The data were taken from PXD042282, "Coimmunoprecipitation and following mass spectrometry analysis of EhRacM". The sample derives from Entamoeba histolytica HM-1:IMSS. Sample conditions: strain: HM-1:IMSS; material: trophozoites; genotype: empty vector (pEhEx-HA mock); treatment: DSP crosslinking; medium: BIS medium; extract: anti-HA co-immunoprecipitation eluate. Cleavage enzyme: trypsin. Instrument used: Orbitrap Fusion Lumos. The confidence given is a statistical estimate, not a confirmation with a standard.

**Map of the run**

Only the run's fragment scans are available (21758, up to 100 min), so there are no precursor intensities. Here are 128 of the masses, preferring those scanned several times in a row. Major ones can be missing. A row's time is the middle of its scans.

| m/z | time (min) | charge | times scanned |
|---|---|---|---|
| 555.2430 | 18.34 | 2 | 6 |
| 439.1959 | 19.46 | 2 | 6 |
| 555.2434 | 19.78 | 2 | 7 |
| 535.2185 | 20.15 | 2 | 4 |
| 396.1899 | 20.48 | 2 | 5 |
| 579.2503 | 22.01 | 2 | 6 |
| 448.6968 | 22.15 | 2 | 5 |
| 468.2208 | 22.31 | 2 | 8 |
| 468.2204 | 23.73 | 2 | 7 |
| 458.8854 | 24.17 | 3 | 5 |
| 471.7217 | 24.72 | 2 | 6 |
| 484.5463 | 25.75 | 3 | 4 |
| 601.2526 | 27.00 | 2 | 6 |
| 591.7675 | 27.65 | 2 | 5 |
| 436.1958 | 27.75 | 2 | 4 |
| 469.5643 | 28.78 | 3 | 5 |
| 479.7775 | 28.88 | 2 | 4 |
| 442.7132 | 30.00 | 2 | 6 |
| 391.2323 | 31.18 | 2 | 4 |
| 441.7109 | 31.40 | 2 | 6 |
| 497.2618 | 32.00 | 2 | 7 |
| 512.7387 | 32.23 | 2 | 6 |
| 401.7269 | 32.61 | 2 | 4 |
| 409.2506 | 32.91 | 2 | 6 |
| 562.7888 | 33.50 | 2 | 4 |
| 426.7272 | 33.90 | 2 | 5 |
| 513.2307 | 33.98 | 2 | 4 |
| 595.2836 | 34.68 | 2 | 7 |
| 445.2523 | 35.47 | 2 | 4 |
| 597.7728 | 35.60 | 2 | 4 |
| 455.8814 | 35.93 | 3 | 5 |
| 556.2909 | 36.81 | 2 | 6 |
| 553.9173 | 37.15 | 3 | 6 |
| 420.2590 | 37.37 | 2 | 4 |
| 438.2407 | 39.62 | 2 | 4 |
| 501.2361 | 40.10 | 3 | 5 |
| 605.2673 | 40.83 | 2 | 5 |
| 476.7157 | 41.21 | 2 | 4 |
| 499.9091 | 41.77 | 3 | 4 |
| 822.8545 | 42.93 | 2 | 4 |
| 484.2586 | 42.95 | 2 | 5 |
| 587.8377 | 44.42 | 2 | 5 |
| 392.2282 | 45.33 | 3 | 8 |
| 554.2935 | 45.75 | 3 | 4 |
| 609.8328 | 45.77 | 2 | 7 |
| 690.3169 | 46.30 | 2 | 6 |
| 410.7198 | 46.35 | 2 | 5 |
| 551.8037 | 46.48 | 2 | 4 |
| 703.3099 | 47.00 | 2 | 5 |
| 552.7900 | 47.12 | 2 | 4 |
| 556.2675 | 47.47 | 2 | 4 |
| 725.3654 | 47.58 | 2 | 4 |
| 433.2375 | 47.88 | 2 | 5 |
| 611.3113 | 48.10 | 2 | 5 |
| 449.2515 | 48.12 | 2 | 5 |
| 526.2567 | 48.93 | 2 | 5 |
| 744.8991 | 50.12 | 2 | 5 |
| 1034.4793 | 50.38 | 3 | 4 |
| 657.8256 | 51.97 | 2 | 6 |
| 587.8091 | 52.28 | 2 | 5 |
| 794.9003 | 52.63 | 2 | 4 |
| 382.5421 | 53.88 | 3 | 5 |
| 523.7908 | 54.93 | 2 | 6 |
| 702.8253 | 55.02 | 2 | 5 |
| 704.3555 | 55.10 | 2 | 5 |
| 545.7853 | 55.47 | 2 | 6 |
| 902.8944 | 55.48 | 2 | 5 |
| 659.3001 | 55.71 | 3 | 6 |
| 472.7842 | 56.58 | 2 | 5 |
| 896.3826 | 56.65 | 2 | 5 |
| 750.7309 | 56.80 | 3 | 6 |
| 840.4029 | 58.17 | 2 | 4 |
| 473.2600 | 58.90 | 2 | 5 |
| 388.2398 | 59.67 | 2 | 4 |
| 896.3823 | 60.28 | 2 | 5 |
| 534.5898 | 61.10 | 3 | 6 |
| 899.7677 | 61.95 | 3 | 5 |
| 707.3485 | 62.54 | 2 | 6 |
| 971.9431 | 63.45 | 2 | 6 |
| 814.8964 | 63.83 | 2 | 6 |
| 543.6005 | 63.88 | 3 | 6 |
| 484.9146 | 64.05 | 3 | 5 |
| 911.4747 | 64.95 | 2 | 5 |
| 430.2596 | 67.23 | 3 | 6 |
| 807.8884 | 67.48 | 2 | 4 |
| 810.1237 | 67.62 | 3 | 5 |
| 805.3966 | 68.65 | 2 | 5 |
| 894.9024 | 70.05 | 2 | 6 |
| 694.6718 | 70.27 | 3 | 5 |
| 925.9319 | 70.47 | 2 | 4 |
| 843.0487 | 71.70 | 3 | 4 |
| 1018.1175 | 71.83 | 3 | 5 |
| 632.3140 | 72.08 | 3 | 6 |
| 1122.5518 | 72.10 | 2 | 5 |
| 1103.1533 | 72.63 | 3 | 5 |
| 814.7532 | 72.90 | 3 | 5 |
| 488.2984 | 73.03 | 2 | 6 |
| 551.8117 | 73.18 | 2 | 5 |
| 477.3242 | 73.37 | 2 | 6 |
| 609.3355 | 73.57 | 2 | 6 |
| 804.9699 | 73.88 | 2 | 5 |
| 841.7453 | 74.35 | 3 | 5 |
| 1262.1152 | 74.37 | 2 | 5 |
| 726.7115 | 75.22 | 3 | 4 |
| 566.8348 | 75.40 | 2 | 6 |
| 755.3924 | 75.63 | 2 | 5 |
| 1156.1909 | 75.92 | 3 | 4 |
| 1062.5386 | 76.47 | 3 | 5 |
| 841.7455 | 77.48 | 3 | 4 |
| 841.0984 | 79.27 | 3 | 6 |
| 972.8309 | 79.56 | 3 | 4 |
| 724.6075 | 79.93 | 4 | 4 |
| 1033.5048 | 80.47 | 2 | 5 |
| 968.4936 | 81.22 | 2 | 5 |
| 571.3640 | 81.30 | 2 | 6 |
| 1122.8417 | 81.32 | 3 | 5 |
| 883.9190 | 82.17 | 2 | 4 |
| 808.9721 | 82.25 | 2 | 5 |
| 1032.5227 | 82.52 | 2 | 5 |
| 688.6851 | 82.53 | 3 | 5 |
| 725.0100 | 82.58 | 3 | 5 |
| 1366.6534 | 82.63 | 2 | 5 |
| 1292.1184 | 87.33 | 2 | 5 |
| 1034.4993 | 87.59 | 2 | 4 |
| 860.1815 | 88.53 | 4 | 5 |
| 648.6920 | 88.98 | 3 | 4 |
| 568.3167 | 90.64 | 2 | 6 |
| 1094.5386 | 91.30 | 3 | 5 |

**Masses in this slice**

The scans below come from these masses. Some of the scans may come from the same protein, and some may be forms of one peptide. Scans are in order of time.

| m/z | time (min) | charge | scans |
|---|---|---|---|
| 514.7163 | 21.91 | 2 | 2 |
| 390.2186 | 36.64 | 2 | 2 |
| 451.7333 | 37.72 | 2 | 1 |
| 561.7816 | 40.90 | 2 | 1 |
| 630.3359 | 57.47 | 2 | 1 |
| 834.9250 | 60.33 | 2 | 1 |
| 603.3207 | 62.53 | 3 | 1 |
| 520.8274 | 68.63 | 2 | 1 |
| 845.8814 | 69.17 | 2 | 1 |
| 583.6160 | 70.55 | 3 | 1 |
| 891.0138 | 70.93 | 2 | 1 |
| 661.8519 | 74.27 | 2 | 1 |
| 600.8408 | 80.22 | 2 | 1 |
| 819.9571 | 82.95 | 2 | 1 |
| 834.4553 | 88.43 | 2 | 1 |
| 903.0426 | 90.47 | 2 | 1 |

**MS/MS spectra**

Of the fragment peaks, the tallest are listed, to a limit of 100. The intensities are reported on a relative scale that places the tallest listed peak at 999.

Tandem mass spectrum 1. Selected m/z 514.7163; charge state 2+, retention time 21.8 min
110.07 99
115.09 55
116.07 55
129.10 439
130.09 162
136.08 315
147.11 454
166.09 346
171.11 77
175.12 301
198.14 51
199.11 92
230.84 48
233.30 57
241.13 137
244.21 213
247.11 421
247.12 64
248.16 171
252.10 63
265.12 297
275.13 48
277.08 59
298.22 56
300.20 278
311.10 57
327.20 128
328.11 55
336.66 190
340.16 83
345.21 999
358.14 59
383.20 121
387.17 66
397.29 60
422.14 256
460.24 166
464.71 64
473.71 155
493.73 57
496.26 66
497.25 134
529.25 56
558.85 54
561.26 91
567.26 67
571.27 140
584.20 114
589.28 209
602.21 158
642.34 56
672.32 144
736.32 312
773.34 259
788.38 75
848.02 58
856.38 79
Best match: EYM[Oxidation]EDPTK
Confidence: confident
Labelled peaks: 147.11 y1 | 248.16 y2 | 345.21 y3 | 460.24 y4 | 589.28 y5 | 736.32 y6 | 129.10 y1-H2O | 130.09 y1-NH3 | 327.20 y3-H2O | 571.27 y5-H2O | 672.32 y6-CH4SO | 422.14 b3-H2O | 265.12 a2 | 171.11 internal-PT-CO | 199.11 internal-PT | 277.08 internal-M[Oxidation]E | 136.08 imm Y

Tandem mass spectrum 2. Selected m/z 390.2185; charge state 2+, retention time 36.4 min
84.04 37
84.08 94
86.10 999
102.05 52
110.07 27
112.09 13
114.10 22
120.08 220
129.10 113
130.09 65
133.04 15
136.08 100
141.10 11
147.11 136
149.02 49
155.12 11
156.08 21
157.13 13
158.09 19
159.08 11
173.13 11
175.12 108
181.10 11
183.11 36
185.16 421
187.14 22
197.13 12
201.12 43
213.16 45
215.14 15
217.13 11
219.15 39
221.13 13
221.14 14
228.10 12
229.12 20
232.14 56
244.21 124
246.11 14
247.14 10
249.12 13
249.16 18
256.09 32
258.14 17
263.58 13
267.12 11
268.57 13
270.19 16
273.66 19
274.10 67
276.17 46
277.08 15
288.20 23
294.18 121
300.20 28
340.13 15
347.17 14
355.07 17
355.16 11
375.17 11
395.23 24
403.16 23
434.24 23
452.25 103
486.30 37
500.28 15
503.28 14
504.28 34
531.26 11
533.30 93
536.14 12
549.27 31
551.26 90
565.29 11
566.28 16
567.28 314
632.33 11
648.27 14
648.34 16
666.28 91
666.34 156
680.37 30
Best match: LVDGTFK
Confidence: confident
Labelled peaks: 147.11 y1 | 294.18 y2 | 395.23 y3 | 452.25 y4 | 567.28 y5 | 666.34 y6 | 213.16 b2 | 129.10 y1-H2O | 130.09 y1-NH3 | 276.17 y2-H2O | 434.24 y4-H2O | 549.27 y5-H2O | 648.34 y6-H2O | 185.16 a2 | 159.08 internal-GT | 221.13 internal-TF-CO | 249.12 internal-TF | 256.09 internal-DGT-H2O | 274.10 internal-DGT | 84.08 imm K-NH3 | 86.10 imm L/I | 120.08 imm F

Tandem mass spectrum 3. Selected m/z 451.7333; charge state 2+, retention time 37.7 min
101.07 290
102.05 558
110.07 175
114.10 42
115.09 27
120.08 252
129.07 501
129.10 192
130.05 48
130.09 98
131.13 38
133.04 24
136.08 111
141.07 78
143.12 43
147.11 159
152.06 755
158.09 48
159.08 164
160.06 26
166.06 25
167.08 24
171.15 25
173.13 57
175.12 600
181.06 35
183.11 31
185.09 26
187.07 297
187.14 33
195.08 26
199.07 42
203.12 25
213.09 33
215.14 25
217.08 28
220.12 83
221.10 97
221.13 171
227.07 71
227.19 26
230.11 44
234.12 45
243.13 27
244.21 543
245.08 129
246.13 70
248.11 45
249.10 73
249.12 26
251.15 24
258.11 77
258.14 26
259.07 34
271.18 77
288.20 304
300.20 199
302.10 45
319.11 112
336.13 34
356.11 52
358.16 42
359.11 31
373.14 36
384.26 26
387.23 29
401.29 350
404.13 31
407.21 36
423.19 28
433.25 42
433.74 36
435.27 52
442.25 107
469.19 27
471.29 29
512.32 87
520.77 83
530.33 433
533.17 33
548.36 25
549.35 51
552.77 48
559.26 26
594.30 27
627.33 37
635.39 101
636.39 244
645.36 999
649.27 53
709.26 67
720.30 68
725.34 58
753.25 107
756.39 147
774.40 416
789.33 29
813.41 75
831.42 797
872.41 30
Best match: AGEDELIR
Confidence: confident
Labelled peaks: 175.12 y1 | 288.20 y2 | 401.29 y3 | 530.33 y4 | 645.36 y5 | 774.40 y6 | 831.42 y7 | 129.07 b2 | 258.11 b3 | 373.14 b4 | 158.09 y1-NH3 | 271.18 y2-NH3 | 384.26 y3-NH3 | 512.32 y4-H2O | 756.39 y6-H2O | 813.41 y7-H2O | 407.21 y7-H2O(2+) | 101.07 a2 | 230.11 a3 | 159.08 internal-GE-CO | 187.07 internal-GE | 215.14 internal-EL-CO | 217.08 internal-ED-CO | 227.07 internal-ED-H2O | 243.13 internal-EL | 245.08 internal-ED | 302.10 internal-GED | 358.16 internal-DEL | 102.05 imm E

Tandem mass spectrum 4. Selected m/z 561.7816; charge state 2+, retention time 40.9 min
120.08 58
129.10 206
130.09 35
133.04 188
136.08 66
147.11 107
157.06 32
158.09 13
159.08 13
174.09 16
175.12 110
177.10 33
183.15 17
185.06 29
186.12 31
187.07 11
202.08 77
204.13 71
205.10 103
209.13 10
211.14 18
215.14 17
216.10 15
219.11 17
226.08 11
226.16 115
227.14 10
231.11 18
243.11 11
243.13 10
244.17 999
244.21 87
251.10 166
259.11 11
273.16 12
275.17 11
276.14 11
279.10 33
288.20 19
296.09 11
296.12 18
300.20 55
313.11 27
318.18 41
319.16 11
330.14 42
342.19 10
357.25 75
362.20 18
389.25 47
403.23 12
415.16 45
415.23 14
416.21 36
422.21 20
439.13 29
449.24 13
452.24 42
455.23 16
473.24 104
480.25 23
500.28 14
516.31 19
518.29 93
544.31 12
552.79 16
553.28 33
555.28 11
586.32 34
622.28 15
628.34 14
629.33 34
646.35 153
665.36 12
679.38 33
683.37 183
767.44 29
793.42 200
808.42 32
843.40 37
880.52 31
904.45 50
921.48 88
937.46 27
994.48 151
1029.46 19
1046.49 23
Best match: SNQFQETLR
Confidence: confident
Labelled peaks: 175.12 y1 | 288.20 y2 | 389.25 y3 | 518.29 y4 | 646.35 y5 | 793.42 y6 | 921.48 y7 | 202.08 b2 | 330.14 b3 | 158.09 y1-NH3 | 500.28 y4-H2O | 628.34 y5-H2O | 629.33 y5-NH3 | 904.45 y7-NH3 | 452.24 y7-H2O(2+) | 185.06 b2-NH3 | 313.11 b3-NH3 | 174.09 a2 | 120.08 imm F
Probably co-isolated: KGEEYLLDR [z=2] - 186.12 b2 | 403.23 y3 | 516.31 y4 | 679.38 y5 | 808.42 y6 | 937.46 y7 | 994.48 y8

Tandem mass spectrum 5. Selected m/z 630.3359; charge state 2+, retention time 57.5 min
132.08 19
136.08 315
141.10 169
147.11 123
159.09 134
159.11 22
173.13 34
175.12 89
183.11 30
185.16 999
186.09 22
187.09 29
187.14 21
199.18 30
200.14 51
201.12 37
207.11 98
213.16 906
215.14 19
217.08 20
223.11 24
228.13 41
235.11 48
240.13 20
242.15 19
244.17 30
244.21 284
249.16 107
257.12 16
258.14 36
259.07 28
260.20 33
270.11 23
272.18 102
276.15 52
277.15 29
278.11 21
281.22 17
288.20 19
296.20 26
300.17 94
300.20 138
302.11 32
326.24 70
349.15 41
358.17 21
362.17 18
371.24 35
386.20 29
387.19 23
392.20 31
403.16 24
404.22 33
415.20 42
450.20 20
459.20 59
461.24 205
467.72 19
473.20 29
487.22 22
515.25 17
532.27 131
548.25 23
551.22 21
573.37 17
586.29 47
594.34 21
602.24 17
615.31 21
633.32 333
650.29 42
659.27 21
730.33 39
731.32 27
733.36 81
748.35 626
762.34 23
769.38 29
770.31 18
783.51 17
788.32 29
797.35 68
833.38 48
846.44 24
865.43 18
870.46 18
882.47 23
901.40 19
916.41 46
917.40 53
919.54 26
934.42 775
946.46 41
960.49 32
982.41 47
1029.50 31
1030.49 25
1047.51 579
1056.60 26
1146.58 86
Best match: IVIWDTAGQEK
Confidence: confident
Labelled peaks: 147.11 y1 | 276.15 y2 | 404.22 y3 | 461.24 y4 | 532.27 y5 | 633.32 y6 | 748.35 y7 | 934.42 y8 | 467.72 y8(2+) | 1047.51 y9 | 1146.58 y10 | 213.16 b2 | 326.24 b3 | 258.14 y2-H2O | 386.20 y3-H2O | 387.19 y3-NH3 | 615.31 y6-H2O | 730.33 y7-H2O | 731.32 y7-NH3 | 916.41 y8-H2O | 917.40 y8-NH3 | 459.20 y8-NH3(2+) | 1029.50 y9-H2O | 1030.49 y9-NH3 | 185.16 a2 | 186.09 internal-GQ | 217.08 internal-DT | 257.12 internal-AGQ | 272.18 internal-IW-CO | 300.17 internal-IW | 302.11 internal-WD | 358.17 internal-TAGQ | 403.16 internal-WDT | 415.20 internal-IWD | 159.09 imm W

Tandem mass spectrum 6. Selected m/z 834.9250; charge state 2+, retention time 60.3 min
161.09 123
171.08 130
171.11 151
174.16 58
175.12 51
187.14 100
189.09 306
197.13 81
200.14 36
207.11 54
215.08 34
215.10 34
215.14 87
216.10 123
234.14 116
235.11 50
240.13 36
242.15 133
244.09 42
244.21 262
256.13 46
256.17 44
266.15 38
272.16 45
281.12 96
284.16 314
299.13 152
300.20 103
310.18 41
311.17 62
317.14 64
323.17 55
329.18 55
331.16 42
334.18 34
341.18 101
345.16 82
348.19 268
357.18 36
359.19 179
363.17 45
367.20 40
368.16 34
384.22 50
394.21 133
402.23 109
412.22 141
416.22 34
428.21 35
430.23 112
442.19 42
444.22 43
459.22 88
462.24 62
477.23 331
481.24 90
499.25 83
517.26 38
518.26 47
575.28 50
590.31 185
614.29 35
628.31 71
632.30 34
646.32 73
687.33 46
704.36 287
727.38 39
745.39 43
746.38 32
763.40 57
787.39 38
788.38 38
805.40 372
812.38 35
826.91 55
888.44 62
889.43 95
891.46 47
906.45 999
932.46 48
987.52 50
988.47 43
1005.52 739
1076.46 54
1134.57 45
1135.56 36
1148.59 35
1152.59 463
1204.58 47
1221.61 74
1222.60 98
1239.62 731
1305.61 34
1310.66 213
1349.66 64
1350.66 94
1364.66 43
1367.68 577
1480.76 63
Best match: STIGASFVTTNIENSK
Confidence: confident
Labelled peaks: 234.14 y2 | 348.19 y3 | 477.23 y4 | 590.31 y5 | 704.36 y6 | 805.40 y7 | 906.45 y8 | 1005.52 y9 | 1152.59 y10 | 1239.62 y11 | 1310.66 y12 | 1367.68 y13 | 1480.76 y14 | 189.09 b2 | 359.19 b4 | 430.23 b5 | 517.26 b6 | 763.40 b8 | 331.16 y3-NH3 | 459.22 y4-H2O | 687.33 y6-NH3 | 787.39 y7-H2O | 788.38 y7-NH3 | 888.44 y8-H2O | 889.43 y8-NH3 | 987.52 y9-H2O | 1134.57 y10-H2O | 1135.56 y10-NH3 | 1221.61 y11-H2O | 1222.60 y11-NH3 | 1349.66 y13-H2O | 1350.66 y13-NH3 | 171.08 b2-H2O | 284.16 b3-H2O | 341.18 b4-H2O | 412.22 b5-H2O | 499.25 b6-H2O | 646.32 b7-H2O | 745.39 b8-H2O | 161.09 a2 | 402.23 a5 | 171.11 internal-IG | 187.14 internal-TI-CO | 197.13 internal-TI-H2O | 207.11 internal-SF-CO | 215.14 internal-TI | 216.10 internal-TN | 235.11 internal-SF | 242.15 internal-IGA | 244.09 internal-EN | 272.16 internal-TIG | 299.13 internal-TTN-H2O | 311.17 internal-TNI-H2O | 317.14 internal-TTN | 329.18 internal-TNI | 334.18 internal-SFV | 357.18 internal-NIE | 363.17 internal-GASF | 416.22 internal-VTTN

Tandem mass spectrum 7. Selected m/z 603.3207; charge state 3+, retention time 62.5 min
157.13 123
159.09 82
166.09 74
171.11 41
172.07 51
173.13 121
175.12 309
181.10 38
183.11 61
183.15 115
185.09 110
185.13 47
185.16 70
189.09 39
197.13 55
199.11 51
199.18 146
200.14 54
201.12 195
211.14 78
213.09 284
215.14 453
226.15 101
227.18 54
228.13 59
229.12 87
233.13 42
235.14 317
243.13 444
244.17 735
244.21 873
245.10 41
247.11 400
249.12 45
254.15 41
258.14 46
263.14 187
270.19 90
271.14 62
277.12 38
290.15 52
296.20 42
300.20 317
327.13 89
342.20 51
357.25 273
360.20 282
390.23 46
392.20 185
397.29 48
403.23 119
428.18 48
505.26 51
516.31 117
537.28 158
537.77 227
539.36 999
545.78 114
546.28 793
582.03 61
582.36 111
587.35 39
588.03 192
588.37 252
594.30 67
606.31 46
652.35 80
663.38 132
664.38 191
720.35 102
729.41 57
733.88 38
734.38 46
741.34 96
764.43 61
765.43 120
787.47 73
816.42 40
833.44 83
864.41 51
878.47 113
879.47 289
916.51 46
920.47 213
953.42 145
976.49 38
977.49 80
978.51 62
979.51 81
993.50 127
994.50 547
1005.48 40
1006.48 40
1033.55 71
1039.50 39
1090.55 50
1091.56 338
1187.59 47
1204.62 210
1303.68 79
Best match: LEVYVGNLSLNTDKDK
Confidence: fairly confident
Labelled peaks: 390.23 y3 | 606.31 y5 | 720.35 y6 | 833.44 y7 | 920.47 y8 | 1033.55 y9 | 1204.62 y11 | 652.35 y12(2+) | 733.88 y13(2+) | 243.13 b2 | 342.20 b3 | 505.26 b4 | 1303.68 b12 | 1187.59 y11-NH3 | 594.30 y11-NH3(2+) | 215.14 a2 | 734.38 y13(2+)+i
Probably co-isolated: IPDNTFILDR [z=2] - 175.12 y1 | 211.14 b2 | 290.15 y2 | 403.23 y3 | 516.31 y4 | 663.38 y5 | 764.43 y6 | 878.47 y7 | 993.50 y8 | 1090.55 y9

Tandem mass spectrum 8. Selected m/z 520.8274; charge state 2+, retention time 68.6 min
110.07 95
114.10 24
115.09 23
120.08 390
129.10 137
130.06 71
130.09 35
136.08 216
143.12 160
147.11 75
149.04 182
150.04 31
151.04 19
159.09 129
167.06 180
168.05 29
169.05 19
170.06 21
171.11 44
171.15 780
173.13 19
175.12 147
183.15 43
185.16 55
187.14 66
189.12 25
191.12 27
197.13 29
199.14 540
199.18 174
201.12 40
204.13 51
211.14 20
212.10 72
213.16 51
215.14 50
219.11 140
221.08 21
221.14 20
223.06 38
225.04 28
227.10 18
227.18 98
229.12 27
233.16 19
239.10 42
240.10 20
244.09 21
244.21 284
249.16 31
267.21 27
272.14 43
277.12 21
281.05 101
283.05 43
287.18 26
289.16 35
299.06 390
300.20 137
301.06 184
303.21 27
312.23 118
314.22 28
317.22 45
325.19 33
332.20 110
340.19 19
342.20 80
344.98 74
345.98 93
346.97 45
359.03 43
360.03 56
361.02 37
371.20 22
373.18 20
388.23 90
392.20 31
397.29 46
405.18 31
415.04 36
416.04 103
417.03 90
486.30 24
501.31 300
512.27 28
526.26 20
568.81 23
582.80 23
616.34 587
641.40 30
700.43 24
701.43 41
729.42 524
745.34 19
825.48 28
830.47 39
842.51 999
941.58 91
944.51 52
Best match: VVLLDIVNR
Confidence: confident
Labelled peaks: 175.12 y1 | 289.16 y2 | 388.23 y3 | 501.31 y4 | 616.34 y5 | 729.42 y6 | 842.51 y7 | 941.58 y8 | 199.14 b2 | 312.23 b3 | 272.14 y2-NH3 | 371.20 y3-NH3 | 825.48 y7-NH3 | 171.15 a2 | 185.16 internal-VL-CO | 199.18 internal-LL-CO | 201.12 internal-LD-CO | 213.16 internal-VL | 227.18 internal-LL | 229.12 internal-LD | 342.20 internal-LLD

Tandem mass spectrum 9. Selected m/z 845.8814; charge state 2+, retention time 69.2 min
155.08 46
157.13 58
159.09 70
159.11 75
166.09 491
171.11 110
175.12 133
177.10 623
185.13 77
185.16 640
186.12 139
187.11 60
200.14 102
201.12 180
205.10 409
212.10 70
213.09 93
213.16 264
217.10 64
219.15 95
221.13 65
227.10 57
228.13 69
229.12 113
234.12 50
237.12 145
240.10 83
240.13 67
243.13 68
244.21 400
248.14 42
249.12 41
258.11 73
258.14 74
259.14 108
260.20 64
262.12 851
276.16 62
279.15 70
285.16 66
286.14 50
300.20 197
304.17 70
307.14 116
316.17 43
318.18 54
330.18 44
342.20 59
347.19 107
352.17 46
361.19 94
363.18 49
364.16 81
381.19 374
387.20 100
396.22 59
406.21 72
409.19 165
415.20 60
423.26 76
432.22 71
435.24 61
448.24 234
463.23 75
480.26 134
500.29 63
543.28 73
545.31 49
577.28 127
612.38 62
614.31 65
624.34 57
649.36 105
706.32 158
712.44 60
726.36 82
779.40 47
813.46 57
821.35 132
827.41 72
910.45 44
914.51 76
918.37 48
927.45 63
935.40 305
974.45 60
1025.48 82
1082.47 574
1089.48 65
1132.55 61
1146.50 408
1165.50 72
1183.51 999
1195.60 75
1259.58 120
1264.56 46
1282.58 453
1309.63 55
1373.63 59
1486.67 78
Best match: GFGFVTFNDEETAEK
Confidence: confident
Labelled peaks: 276.16 y2 | 347.19 y3 | 448.24 y4 | 577.28 y5 | 706.32 y6 | 821.35 y7 | 935.40 y8 | 1082.47 y9 | 1183.51 y10 | 1282.58 y11 | 1486.67 y13 | 205.10 b2 | 262.12 b3 | 409.19 b4 | 258.14 y2-H2O | 918.37 y8-NH3 | 1165.50 y10-H2O | 1264.56 y11-H2O | 177.10 a2 | 234.12 a3 | 381.19 a4 | 201.12 internal-VT | 221.13 internal-TF-CO | 249.12 internal-TF | 304.17 internal-GFV | 352.17 internal-FGF
Probably co-isolated: GIFNLGDM[Oxidation]TSSEYIK [z=2] - 171.11 b2 | 260.20 y2 | 318.18 b3 | 423.26 y3 | 432.22 b4 | 545.31 b5 | 827.41 y7 | 974.45 y8 | 1089.48 y9 | 1146.50 y10 | 1259.58 y11 | 1373.63 y12

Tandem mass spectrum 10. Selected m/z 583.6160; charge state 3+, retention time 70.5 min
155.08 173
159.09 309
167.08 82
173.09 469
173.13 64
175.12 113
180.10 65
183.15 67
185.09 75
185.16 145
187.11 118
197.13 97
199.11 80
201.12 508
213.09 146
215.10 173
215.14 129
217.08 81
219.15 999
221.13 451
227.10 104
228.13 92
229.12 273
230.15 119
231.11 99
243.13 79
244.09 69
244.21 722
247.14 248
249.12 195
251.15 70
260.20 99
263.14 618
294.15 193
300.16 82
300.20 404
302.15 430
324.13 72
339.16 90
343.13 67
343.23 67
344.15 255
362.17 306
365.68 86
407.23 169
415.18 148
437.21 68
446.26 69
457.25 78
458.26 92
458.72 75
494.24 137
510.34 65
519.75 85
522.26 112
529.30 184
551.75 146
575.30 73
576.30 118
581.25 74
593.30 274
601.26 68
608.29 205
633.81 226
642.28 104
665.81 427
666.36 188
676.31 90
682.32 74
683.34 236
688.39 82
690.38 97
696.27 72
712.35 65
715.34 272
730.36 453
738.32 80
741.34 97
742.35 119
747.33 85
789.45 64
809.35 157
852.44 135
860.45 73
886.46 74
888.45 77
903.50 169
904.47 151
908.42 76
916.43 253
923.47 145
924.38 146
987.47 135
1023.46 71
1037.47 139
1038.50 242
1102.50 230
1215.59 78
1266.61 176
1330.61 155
Best match: ATFVDLDAWHADLM[Oxidation]K
Confidence: confident
Labelled peaks: 294.15 y2 | 407.23 y3 | 522.26 y4 | 593.30 y5 | 730.36 y6 | 365.68 y6(2+) | 916.43 y7 | 458.72 y7(2+) | 987.47 y8 | 494.24 y8(2+) | 1102.50 y9 | 551.75 y9(2+) | 1215.59 y10 | 608.29 y10(2+) | 1330.61 y11 | 665.81 y11(2+) | 715.34 y12(2+) | 173.09 b2 | 230.15 y2-CH4SO | 343.23 y3-CH4SO | 458.26 y4-CH4SO | 529.30 y5-CH4SO | 666.36 y6-CH4SO | 712.35 y6-H2O | 852.44 y7-CH4SO | 923.47 y8-CH4SO | 1038.50 y9-CH4SO | 519.75 y9-CH4SO(2+) | 576.30 y10-CH4SO(2+) | 1266.61 y11-CH4SO | 633.81 y11-CH4SO(2+) | 683.34 y12-CH4SO(2+) | 155.08 b2-H2O | 302.15 b3-H2O | 300.16 internal-LDA | 324.13 internal-HAD | 344.15 internal-DLD | 362.17 internal-FVD | 415.18 internal-DLDA | 437.21 internal-HADL | 159.09 imm W

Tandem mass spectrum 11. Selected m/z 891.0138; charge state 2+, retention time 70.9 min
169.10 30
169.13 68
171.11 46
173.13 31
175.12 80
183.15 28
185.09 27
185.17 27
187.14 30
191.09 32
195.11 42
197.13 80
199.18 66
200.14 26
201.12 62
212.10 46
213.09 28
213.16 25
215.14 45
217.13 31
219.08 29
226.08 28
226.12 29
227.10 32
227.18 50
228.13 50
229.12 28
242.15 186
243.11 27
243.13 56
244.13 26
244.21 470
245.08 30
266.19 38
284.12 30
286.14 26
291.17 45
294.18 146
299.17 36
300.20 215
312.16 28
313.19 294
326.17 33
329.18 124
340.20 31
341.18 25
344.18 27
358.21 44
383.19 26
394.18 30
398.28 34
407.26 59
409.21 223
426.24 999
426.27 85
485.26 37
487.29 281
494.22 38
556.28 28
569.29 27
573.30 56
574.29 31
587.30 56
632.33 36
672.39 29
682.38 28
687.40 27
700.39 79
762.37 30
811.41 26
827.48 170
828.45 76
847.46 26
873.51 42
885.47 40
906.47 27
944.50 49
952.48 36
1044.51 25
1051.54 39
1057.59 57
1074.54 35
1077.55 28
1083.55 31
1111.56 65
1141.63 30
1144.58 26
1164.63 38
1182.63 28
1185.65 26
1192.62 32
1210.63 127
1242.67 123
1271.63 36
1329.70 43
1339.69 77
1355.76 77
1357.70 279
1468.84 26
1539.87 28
Best match: IQAIIGQIQESIPVGSK
Confidence: confident
Labelled peaks: 291.17 y3 | 487.29 y5 | 687.40 y7 | 944.50 y9 | 1057.59 y10 | 1185.65 y11 | 1242.67 y12 | 1355.76 y13 | 1468.84 y14 | 1539.87 y15 | 242.15 b2 | 313.19 b3 | 426.27 b4 | 1164.63 b11-NH3 | 398.28 a4
Probably co-isolated: DKTELIQGPEVFPPVN [z=2] - 244.13 b2 | 329.18 y3 | 426.24 y4 | 573.30 y5 | 587.30 b5 | 700.39 b6 | 828.45 b7 | 885.47 b8 | 1083.55 y10 | 1111.56 b10 | 1210.63 b11 | 1357.70 b12

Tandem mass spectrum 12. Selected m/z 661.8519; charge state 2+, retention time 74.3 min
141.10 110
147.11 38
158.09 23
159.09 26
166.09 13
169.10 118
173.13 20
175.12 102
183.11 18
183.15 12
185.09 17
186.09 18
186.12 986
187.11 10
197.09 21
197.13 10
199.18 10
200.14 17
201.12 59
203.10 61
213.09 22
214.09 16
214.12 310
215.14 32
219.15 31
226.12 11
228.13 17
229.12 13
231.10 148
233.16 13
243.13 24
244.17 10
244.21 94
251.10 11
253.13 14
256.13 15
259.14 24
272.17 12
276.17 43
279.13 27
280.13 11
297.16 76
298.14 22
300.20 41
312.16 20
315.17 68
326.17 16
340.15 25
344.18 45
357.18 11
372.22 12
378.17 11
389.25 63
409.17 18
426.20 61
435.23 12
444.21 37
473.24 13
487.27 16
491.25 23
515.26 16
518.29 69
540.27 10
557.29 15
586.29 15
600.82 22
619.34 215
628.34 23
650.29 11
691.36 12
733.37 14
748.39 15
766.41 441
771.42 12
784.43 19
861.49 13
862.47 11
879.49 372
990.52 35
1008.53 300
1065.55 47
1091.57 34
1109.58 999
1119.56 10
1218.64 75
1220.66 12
Best match: NVTELFTEITR
Confidence: confident
Labelled peaks: 175.12 y1 | 276.17 y2 | 389.25 y3 | 518.29 y4 | 619.34 y5 | 766.41 y6 | 879.49 y7 | 1008.53 y8 | 1109.58 y9 | 214.12 b2 | 315.17 b3 | 444.21 b4 | 557.29 b5 | 158.09 y1-NH3 | 259.14 y2-NH3 | 372.22 y3-NH3 | 748.39 y6-H2O | 861.49 y7-H2O | 862.47 y7-NH3 | 990.52 y8-H2O | 1091.57 y9-H2O | 197.09 b2-NH3 | 297.16 b3-H2O | 298.14 b3-NH3 | 426.20 b4-H2O | 540.27 b5-NH3 | 186.12 a2 | 173.13 internal-VT-CO | 183.11 internal-VT-H2O | 197.13 internal-IT-H2O | 201.12 internal-VT | 203.10 internal-TE-CO | 213.09 internal-TE-H2O | 215.14 internal-IT | 231.10 internal-TE | 243.13 internal-EL | 326.17 internal-TEL-H2O | 344.18 internal-TEL | 378.17 internal-FTE | 491.25 internal-TELF

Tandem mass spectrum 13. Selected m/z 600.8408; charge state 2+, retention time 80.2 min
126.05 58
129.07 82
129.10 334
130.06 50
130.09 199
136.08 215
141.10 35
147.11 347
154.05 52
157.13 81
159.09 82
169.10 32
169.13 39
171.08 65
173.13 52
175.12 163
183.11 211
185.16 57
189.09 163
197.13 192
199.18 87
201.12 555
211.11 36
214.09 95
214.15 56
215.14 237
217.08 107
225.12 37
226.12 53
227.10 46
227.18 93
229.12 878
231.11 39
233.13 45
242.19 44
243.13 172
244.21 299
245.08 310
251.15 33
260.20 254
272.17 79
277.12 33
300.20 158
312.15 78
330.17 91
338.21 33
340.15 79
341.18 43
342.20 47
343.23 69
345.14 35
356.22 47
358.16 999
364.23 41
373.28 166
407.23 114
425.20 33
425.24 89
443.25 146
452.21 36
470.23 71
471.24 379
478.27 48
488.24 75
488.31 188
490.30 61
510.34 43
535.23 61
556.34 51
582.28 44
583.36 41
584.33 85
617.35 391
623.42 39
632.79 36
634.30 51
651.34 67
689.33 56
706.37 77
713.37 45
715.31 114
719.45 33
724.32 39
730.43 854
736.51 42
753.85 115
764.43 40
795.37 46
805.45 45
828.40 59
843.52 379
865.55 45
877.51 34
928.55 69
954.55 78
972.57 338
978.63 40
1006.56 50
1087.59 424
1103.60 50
Best match: LDEIIEDILK
Confidence: confident
Labelled peaks: 147.11 y1 | 260.20 y2 | 373.28 y3 | 488.31 y4 | 617.35 y5 | 730.43 y6 | 843.52 y7 | 972.57 y8 | 1087.59 y9 | 229.12 b2 | 358.16 b3 | 471.24 b4 | 584.33 b5 | 713.37 b6 | 828.40 b7 | 129.10 y1-H2O | 130.09 y1-NH3 | 242.19 y2-H2O | 954.55 y8-H2O | 478.27 y8-NH3(2+) | 211.11 b2-H2O | 340.15 b3-H2O | 201.12 a2 | 330.17 a3 | 443.25 a4 | 556.34 a5 | 199.18 internal-II-CO | 215.14 internal-EI-CO | 217.08 internal-DE-CO | 225.12 internal-EI-H2O | 227.18 internal-II | 243.13 internal-EI | 245.08 internal-DE | 338.21 internal-EII-H2O | 342.20 internal-DIL | 356.22 internal-EII

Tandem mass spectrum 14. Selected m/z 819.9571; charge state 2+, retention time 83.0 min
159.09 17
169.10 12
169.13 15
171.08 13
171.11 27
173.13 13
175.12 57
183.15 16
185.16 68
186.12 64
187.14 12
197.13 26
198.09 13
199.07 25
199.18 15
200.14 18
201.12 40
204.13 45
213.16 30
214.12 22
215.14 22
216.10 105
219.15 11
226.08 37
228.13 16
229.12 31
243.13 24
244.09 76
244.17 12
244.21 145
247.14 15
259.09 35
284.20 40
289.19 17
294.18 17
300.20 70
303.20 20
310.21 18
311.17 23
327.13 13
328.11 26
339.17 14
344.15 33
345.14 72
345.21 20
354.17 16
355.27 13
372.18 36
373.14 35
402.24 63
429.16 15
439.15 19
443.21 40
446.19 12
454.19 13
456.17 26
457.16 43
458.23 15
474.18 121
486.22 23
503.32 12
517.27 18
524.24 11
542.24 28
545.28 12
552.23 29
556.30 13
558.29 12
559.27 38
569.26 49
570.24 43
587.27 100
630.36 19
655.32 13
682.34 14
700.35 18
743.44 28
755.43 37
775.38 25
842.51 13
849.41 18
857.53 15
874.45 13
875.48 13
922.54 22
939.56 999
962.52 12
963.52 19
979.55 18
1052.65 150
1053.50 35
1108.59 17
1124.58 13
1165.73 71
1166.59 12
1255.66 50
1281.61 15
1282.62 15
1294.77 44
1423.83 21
Best match: TNEELIPVIIDNIR
Confidence: confident
Labelled peaks: 175.12 y1 | 402.24 y3 | 517.27 y4 | 630.36 y5 | 743.44 y6 | 842.51 y7 | 939.56 y8 | 1052.65 y9 | 1165.73 y10 | 1294.77 y11 | 1423.83 y12 | 216.10 b2 | 345.14 b3 | 474.18 b4 | 587.27 b5 | 700.35 b6 | 922.54 y8-NH3 | 198.09 b2-H2O | 199.07 b2-NH3 | 327.13 b3-H2O | 328.11 b3-NH3 | 456.17 b4-H2O | 457.16 b4-NH3 | 569.26 b5-H2O | 570.24 b5-NH3 | 682.34 b6-H2O | 446.19 a4 | 559.27 a5 | 169.13 internal-PV-CO | 185.16 internal-VI-CO | 197.13 internal-PV | 200.14 internal-NI-CO | 201.12 internal-ID-CO | 213.16 internal-VI | 215.14 internal-EL-CO | 226.08 internal-NE-H2O | 228.13 internal-NI | 229.12 internal-ID | 243.13 internal-EL | 244.09 internal-NE | 259.09 internal-EE | 310.21 internal-IPV | 354.17 internal-EEL-H2O | 372.18 internal-EEL | 373.14 internal-NEE | 486.22 internal-NEEL

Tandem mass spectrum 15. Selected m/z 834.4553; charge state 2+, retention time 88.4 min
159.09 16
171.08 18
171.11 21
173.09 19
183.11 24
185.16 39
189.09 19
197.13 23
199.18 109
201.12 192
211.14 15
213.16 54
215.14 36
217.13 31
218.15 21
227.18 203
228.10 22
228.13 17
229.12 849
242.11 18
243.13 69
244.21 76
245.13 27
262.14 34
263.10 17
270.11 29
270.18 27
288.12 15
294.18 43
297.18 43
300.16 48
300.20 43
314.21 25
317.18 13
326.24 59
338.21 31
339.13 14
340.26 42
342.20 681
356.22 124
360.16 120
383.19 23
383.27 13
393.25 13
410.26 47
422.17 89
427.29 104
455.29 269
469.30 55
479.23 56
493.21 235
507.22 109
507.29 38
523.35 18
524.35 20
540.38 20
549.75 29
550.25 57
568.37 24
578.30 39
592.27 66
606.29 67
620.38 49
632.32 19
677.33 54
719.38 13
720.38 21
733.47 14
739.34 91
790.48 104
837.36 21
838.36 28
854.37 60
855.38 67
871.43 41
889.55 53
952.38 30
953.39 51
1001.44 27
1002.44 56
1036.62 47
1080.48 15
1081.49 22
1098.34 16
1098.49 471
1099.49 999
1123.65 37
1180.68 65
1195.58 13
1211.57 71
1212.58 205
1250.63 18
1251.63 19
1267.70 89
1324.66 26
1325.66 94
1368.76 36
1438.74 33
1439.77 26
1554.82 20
Best match: IDATSGSFVGLLNVFK
Confidence: confident
Labelled peaks: 294.18 y2 | 393.25 y3 | 507.29 y4 | 620.38 y5 | 733.47 y6 | 790.48 y7 | 889.55 y8 | 1036.62 y9 | 1123.65 y10 | 1180.68 y11 | 1267.70 y12 | 1368.76 y13 | 1554.82 y15 | 229.12 b2 | 300.16 b3 | 383.19 b4-H2O | 201.12 a2 | 270.11 internal-DAT-H2O | 270.18 internal-VGL | 288.12 internal-DAT | 383.27 internal-VGLL
Probably co-isolated: VEILLPFDFVAC[Carbamidomethyl]DK [z=2] - 262.14 y2 | 342.20 b3 | 422.17 y3 | 455.29 b4 | 493.21 y4 | 568.37 b5 | 592.27 y5 | 739.34 y6 | 854.37 y7 | 1001.44 y8 | 1098.49 y9 | 1211.57 y10 | 1324.66 y11

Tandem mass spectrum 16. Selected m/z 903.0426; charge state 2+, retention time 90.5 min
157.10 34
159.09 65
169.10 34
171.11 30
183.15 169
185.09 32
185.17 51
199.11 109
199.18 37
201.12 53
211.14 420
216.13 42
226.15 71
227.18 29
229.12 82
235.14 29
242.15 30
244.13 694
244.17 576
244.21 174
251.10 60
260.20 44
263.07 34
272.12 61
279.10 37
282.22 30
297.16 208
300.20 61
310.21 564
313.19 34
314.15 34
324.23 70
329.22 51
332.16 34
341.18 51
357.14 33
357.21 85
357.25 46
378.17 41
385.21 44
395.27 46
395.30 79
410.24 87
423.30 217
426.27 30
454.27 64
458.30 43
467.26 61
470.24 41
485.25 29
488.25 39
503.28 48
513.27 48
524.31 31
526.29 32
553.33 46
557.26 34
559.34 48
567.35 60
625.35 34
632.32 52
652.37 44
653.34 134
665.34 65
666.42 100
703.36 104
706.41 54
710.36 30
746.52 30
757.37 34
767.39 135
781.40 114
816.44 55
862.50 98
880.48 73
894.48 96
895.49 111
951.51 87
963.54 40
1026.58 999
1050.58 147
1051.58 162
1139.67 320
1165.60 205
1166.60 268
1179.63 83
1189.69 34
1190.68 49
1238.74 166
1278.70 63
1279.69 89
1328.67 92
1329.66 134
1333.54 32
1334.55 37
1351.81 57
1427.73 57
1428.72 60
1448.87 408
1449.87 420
Best match: SGVLPLVIPLLAEQDIK
Confidence: confident
Labelled peaks: 260.20 y2 | 503.28 y4 | 632.32 y5 | 703.36 y6 | 816.44 y7 | 1026.58 y9 | 1139.67 y10 | 1238.74 y11 | 1351.81 y12 | 1448.87 y13 | 244.13 b3 | 357.21 b4 | 454.27 b5 | 567.35 b6 | 666.42 b7 | 216.13 a3 | 329.22 a4 | 426.27 a5 | 310.21 internal-VLP | 324.23 internal-LPL | 395.27 internal-PLLA | 423.30 internal-VLPL | 524.31 internal-PLLAE | 652.37 internal-PLLAEQ | 1449.87 y13+i

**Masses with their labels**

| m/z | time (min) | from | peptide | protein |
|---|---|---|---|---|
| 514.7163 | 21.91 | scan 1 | EYM[Oxidation]EDPTK | Ankyrin repeat protein, putative (C4M021) |
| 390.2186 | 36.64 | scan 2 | LVDGTFK | Rab family GTPase (A0A8U0WP66) |
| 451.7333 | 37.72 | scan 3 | AGEDELIR | Ankyrin repeat protein, putative (C4M021) |
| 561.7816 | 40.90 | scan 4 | SNQFQETLR | Pru domain-containing protein (C4M4R6) |
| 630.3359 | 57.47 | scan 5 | IVIWDTAGQEK | Rab family GTPase (A0A8U0WP66) |
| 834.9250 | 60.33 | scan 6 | STIGASFVTTNIENSK | Rab family GTPase (A0A8U0WP66) |
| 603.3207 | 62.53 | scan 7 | LEVYVGNLSLNTDKDK | Splicing factor, arginine/serine-rich, putative (C4M4B2) |
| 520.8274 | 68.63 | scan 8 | VVLLDIVNR | Pru domain-containing protein (C4M4R6) |
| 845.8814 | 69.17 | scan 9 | GFGFVTFNDEETAEK | Splicing factor, arginine/serine-rich, putative (C4M4B2) |
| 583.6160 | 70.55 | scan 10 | ATFVDLDAWHADLM[Oxidation]K | Rab family GTPase (A0A8U0WP66) |
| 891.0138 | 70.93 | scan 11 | IQAIIGQIQESIPVGSK | PH domain-containing protein (C4LTN8) |
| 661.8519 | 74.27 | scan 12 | NVTELFTEITR | Rab family GTPase (A0A8U0WP66) |
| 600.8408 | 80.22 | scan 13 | LDEIIEDILK | PH domain-containing protein (C4LTN8) |
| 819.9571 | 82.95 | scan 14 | TNEELIPVIIDNIR | Pru domain-containing protein (C4M4R6) |
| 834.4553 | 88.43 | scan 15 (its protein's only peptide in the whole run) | IDATSGSFVGLLNVFK | Uncharacterized protein (C4LZ84) (rests on one peptide) |
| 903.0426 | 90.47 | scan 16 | SGVLPLVIPLLAEQDIK | PH domain-containing protein (C4LTN8) |

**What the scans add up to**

- Scans 1 and 3: 2 peptides of Ankyrin repeat protein, putative (EHI_134720, C4M021). These scans cover residues 33-48 of its 161 residues.
- Scans 2, 5, 6, 10 and 12: 5 peptides of Rab family GTPase (EHI_117960, A0A8U0WP66). These scans cover residues 25-31, 36-62, 87-101 and 150-160 of its 196 residues.
- Scans 4, 8 and 14: 3 peptides of Pru domain-containing protein (EHI_095030, C4M4R6). These scans cover residues 140-162 and 194-202 of its 205 residues.
- Scans 7 and 9: 2 peptides of Splicing factor, arginine/serine-rich, putative (EHI_048210, C4M4B2). These scans cover residues 4-19 and 45-59 of its 199 residues.
- Scans 11, 13 and 16: 3 peptides of PH domain-containing protein (EHI_012510, C4LTN8). These scans cover residues 275-291, 363-372 and 572-588 of its 811 residues.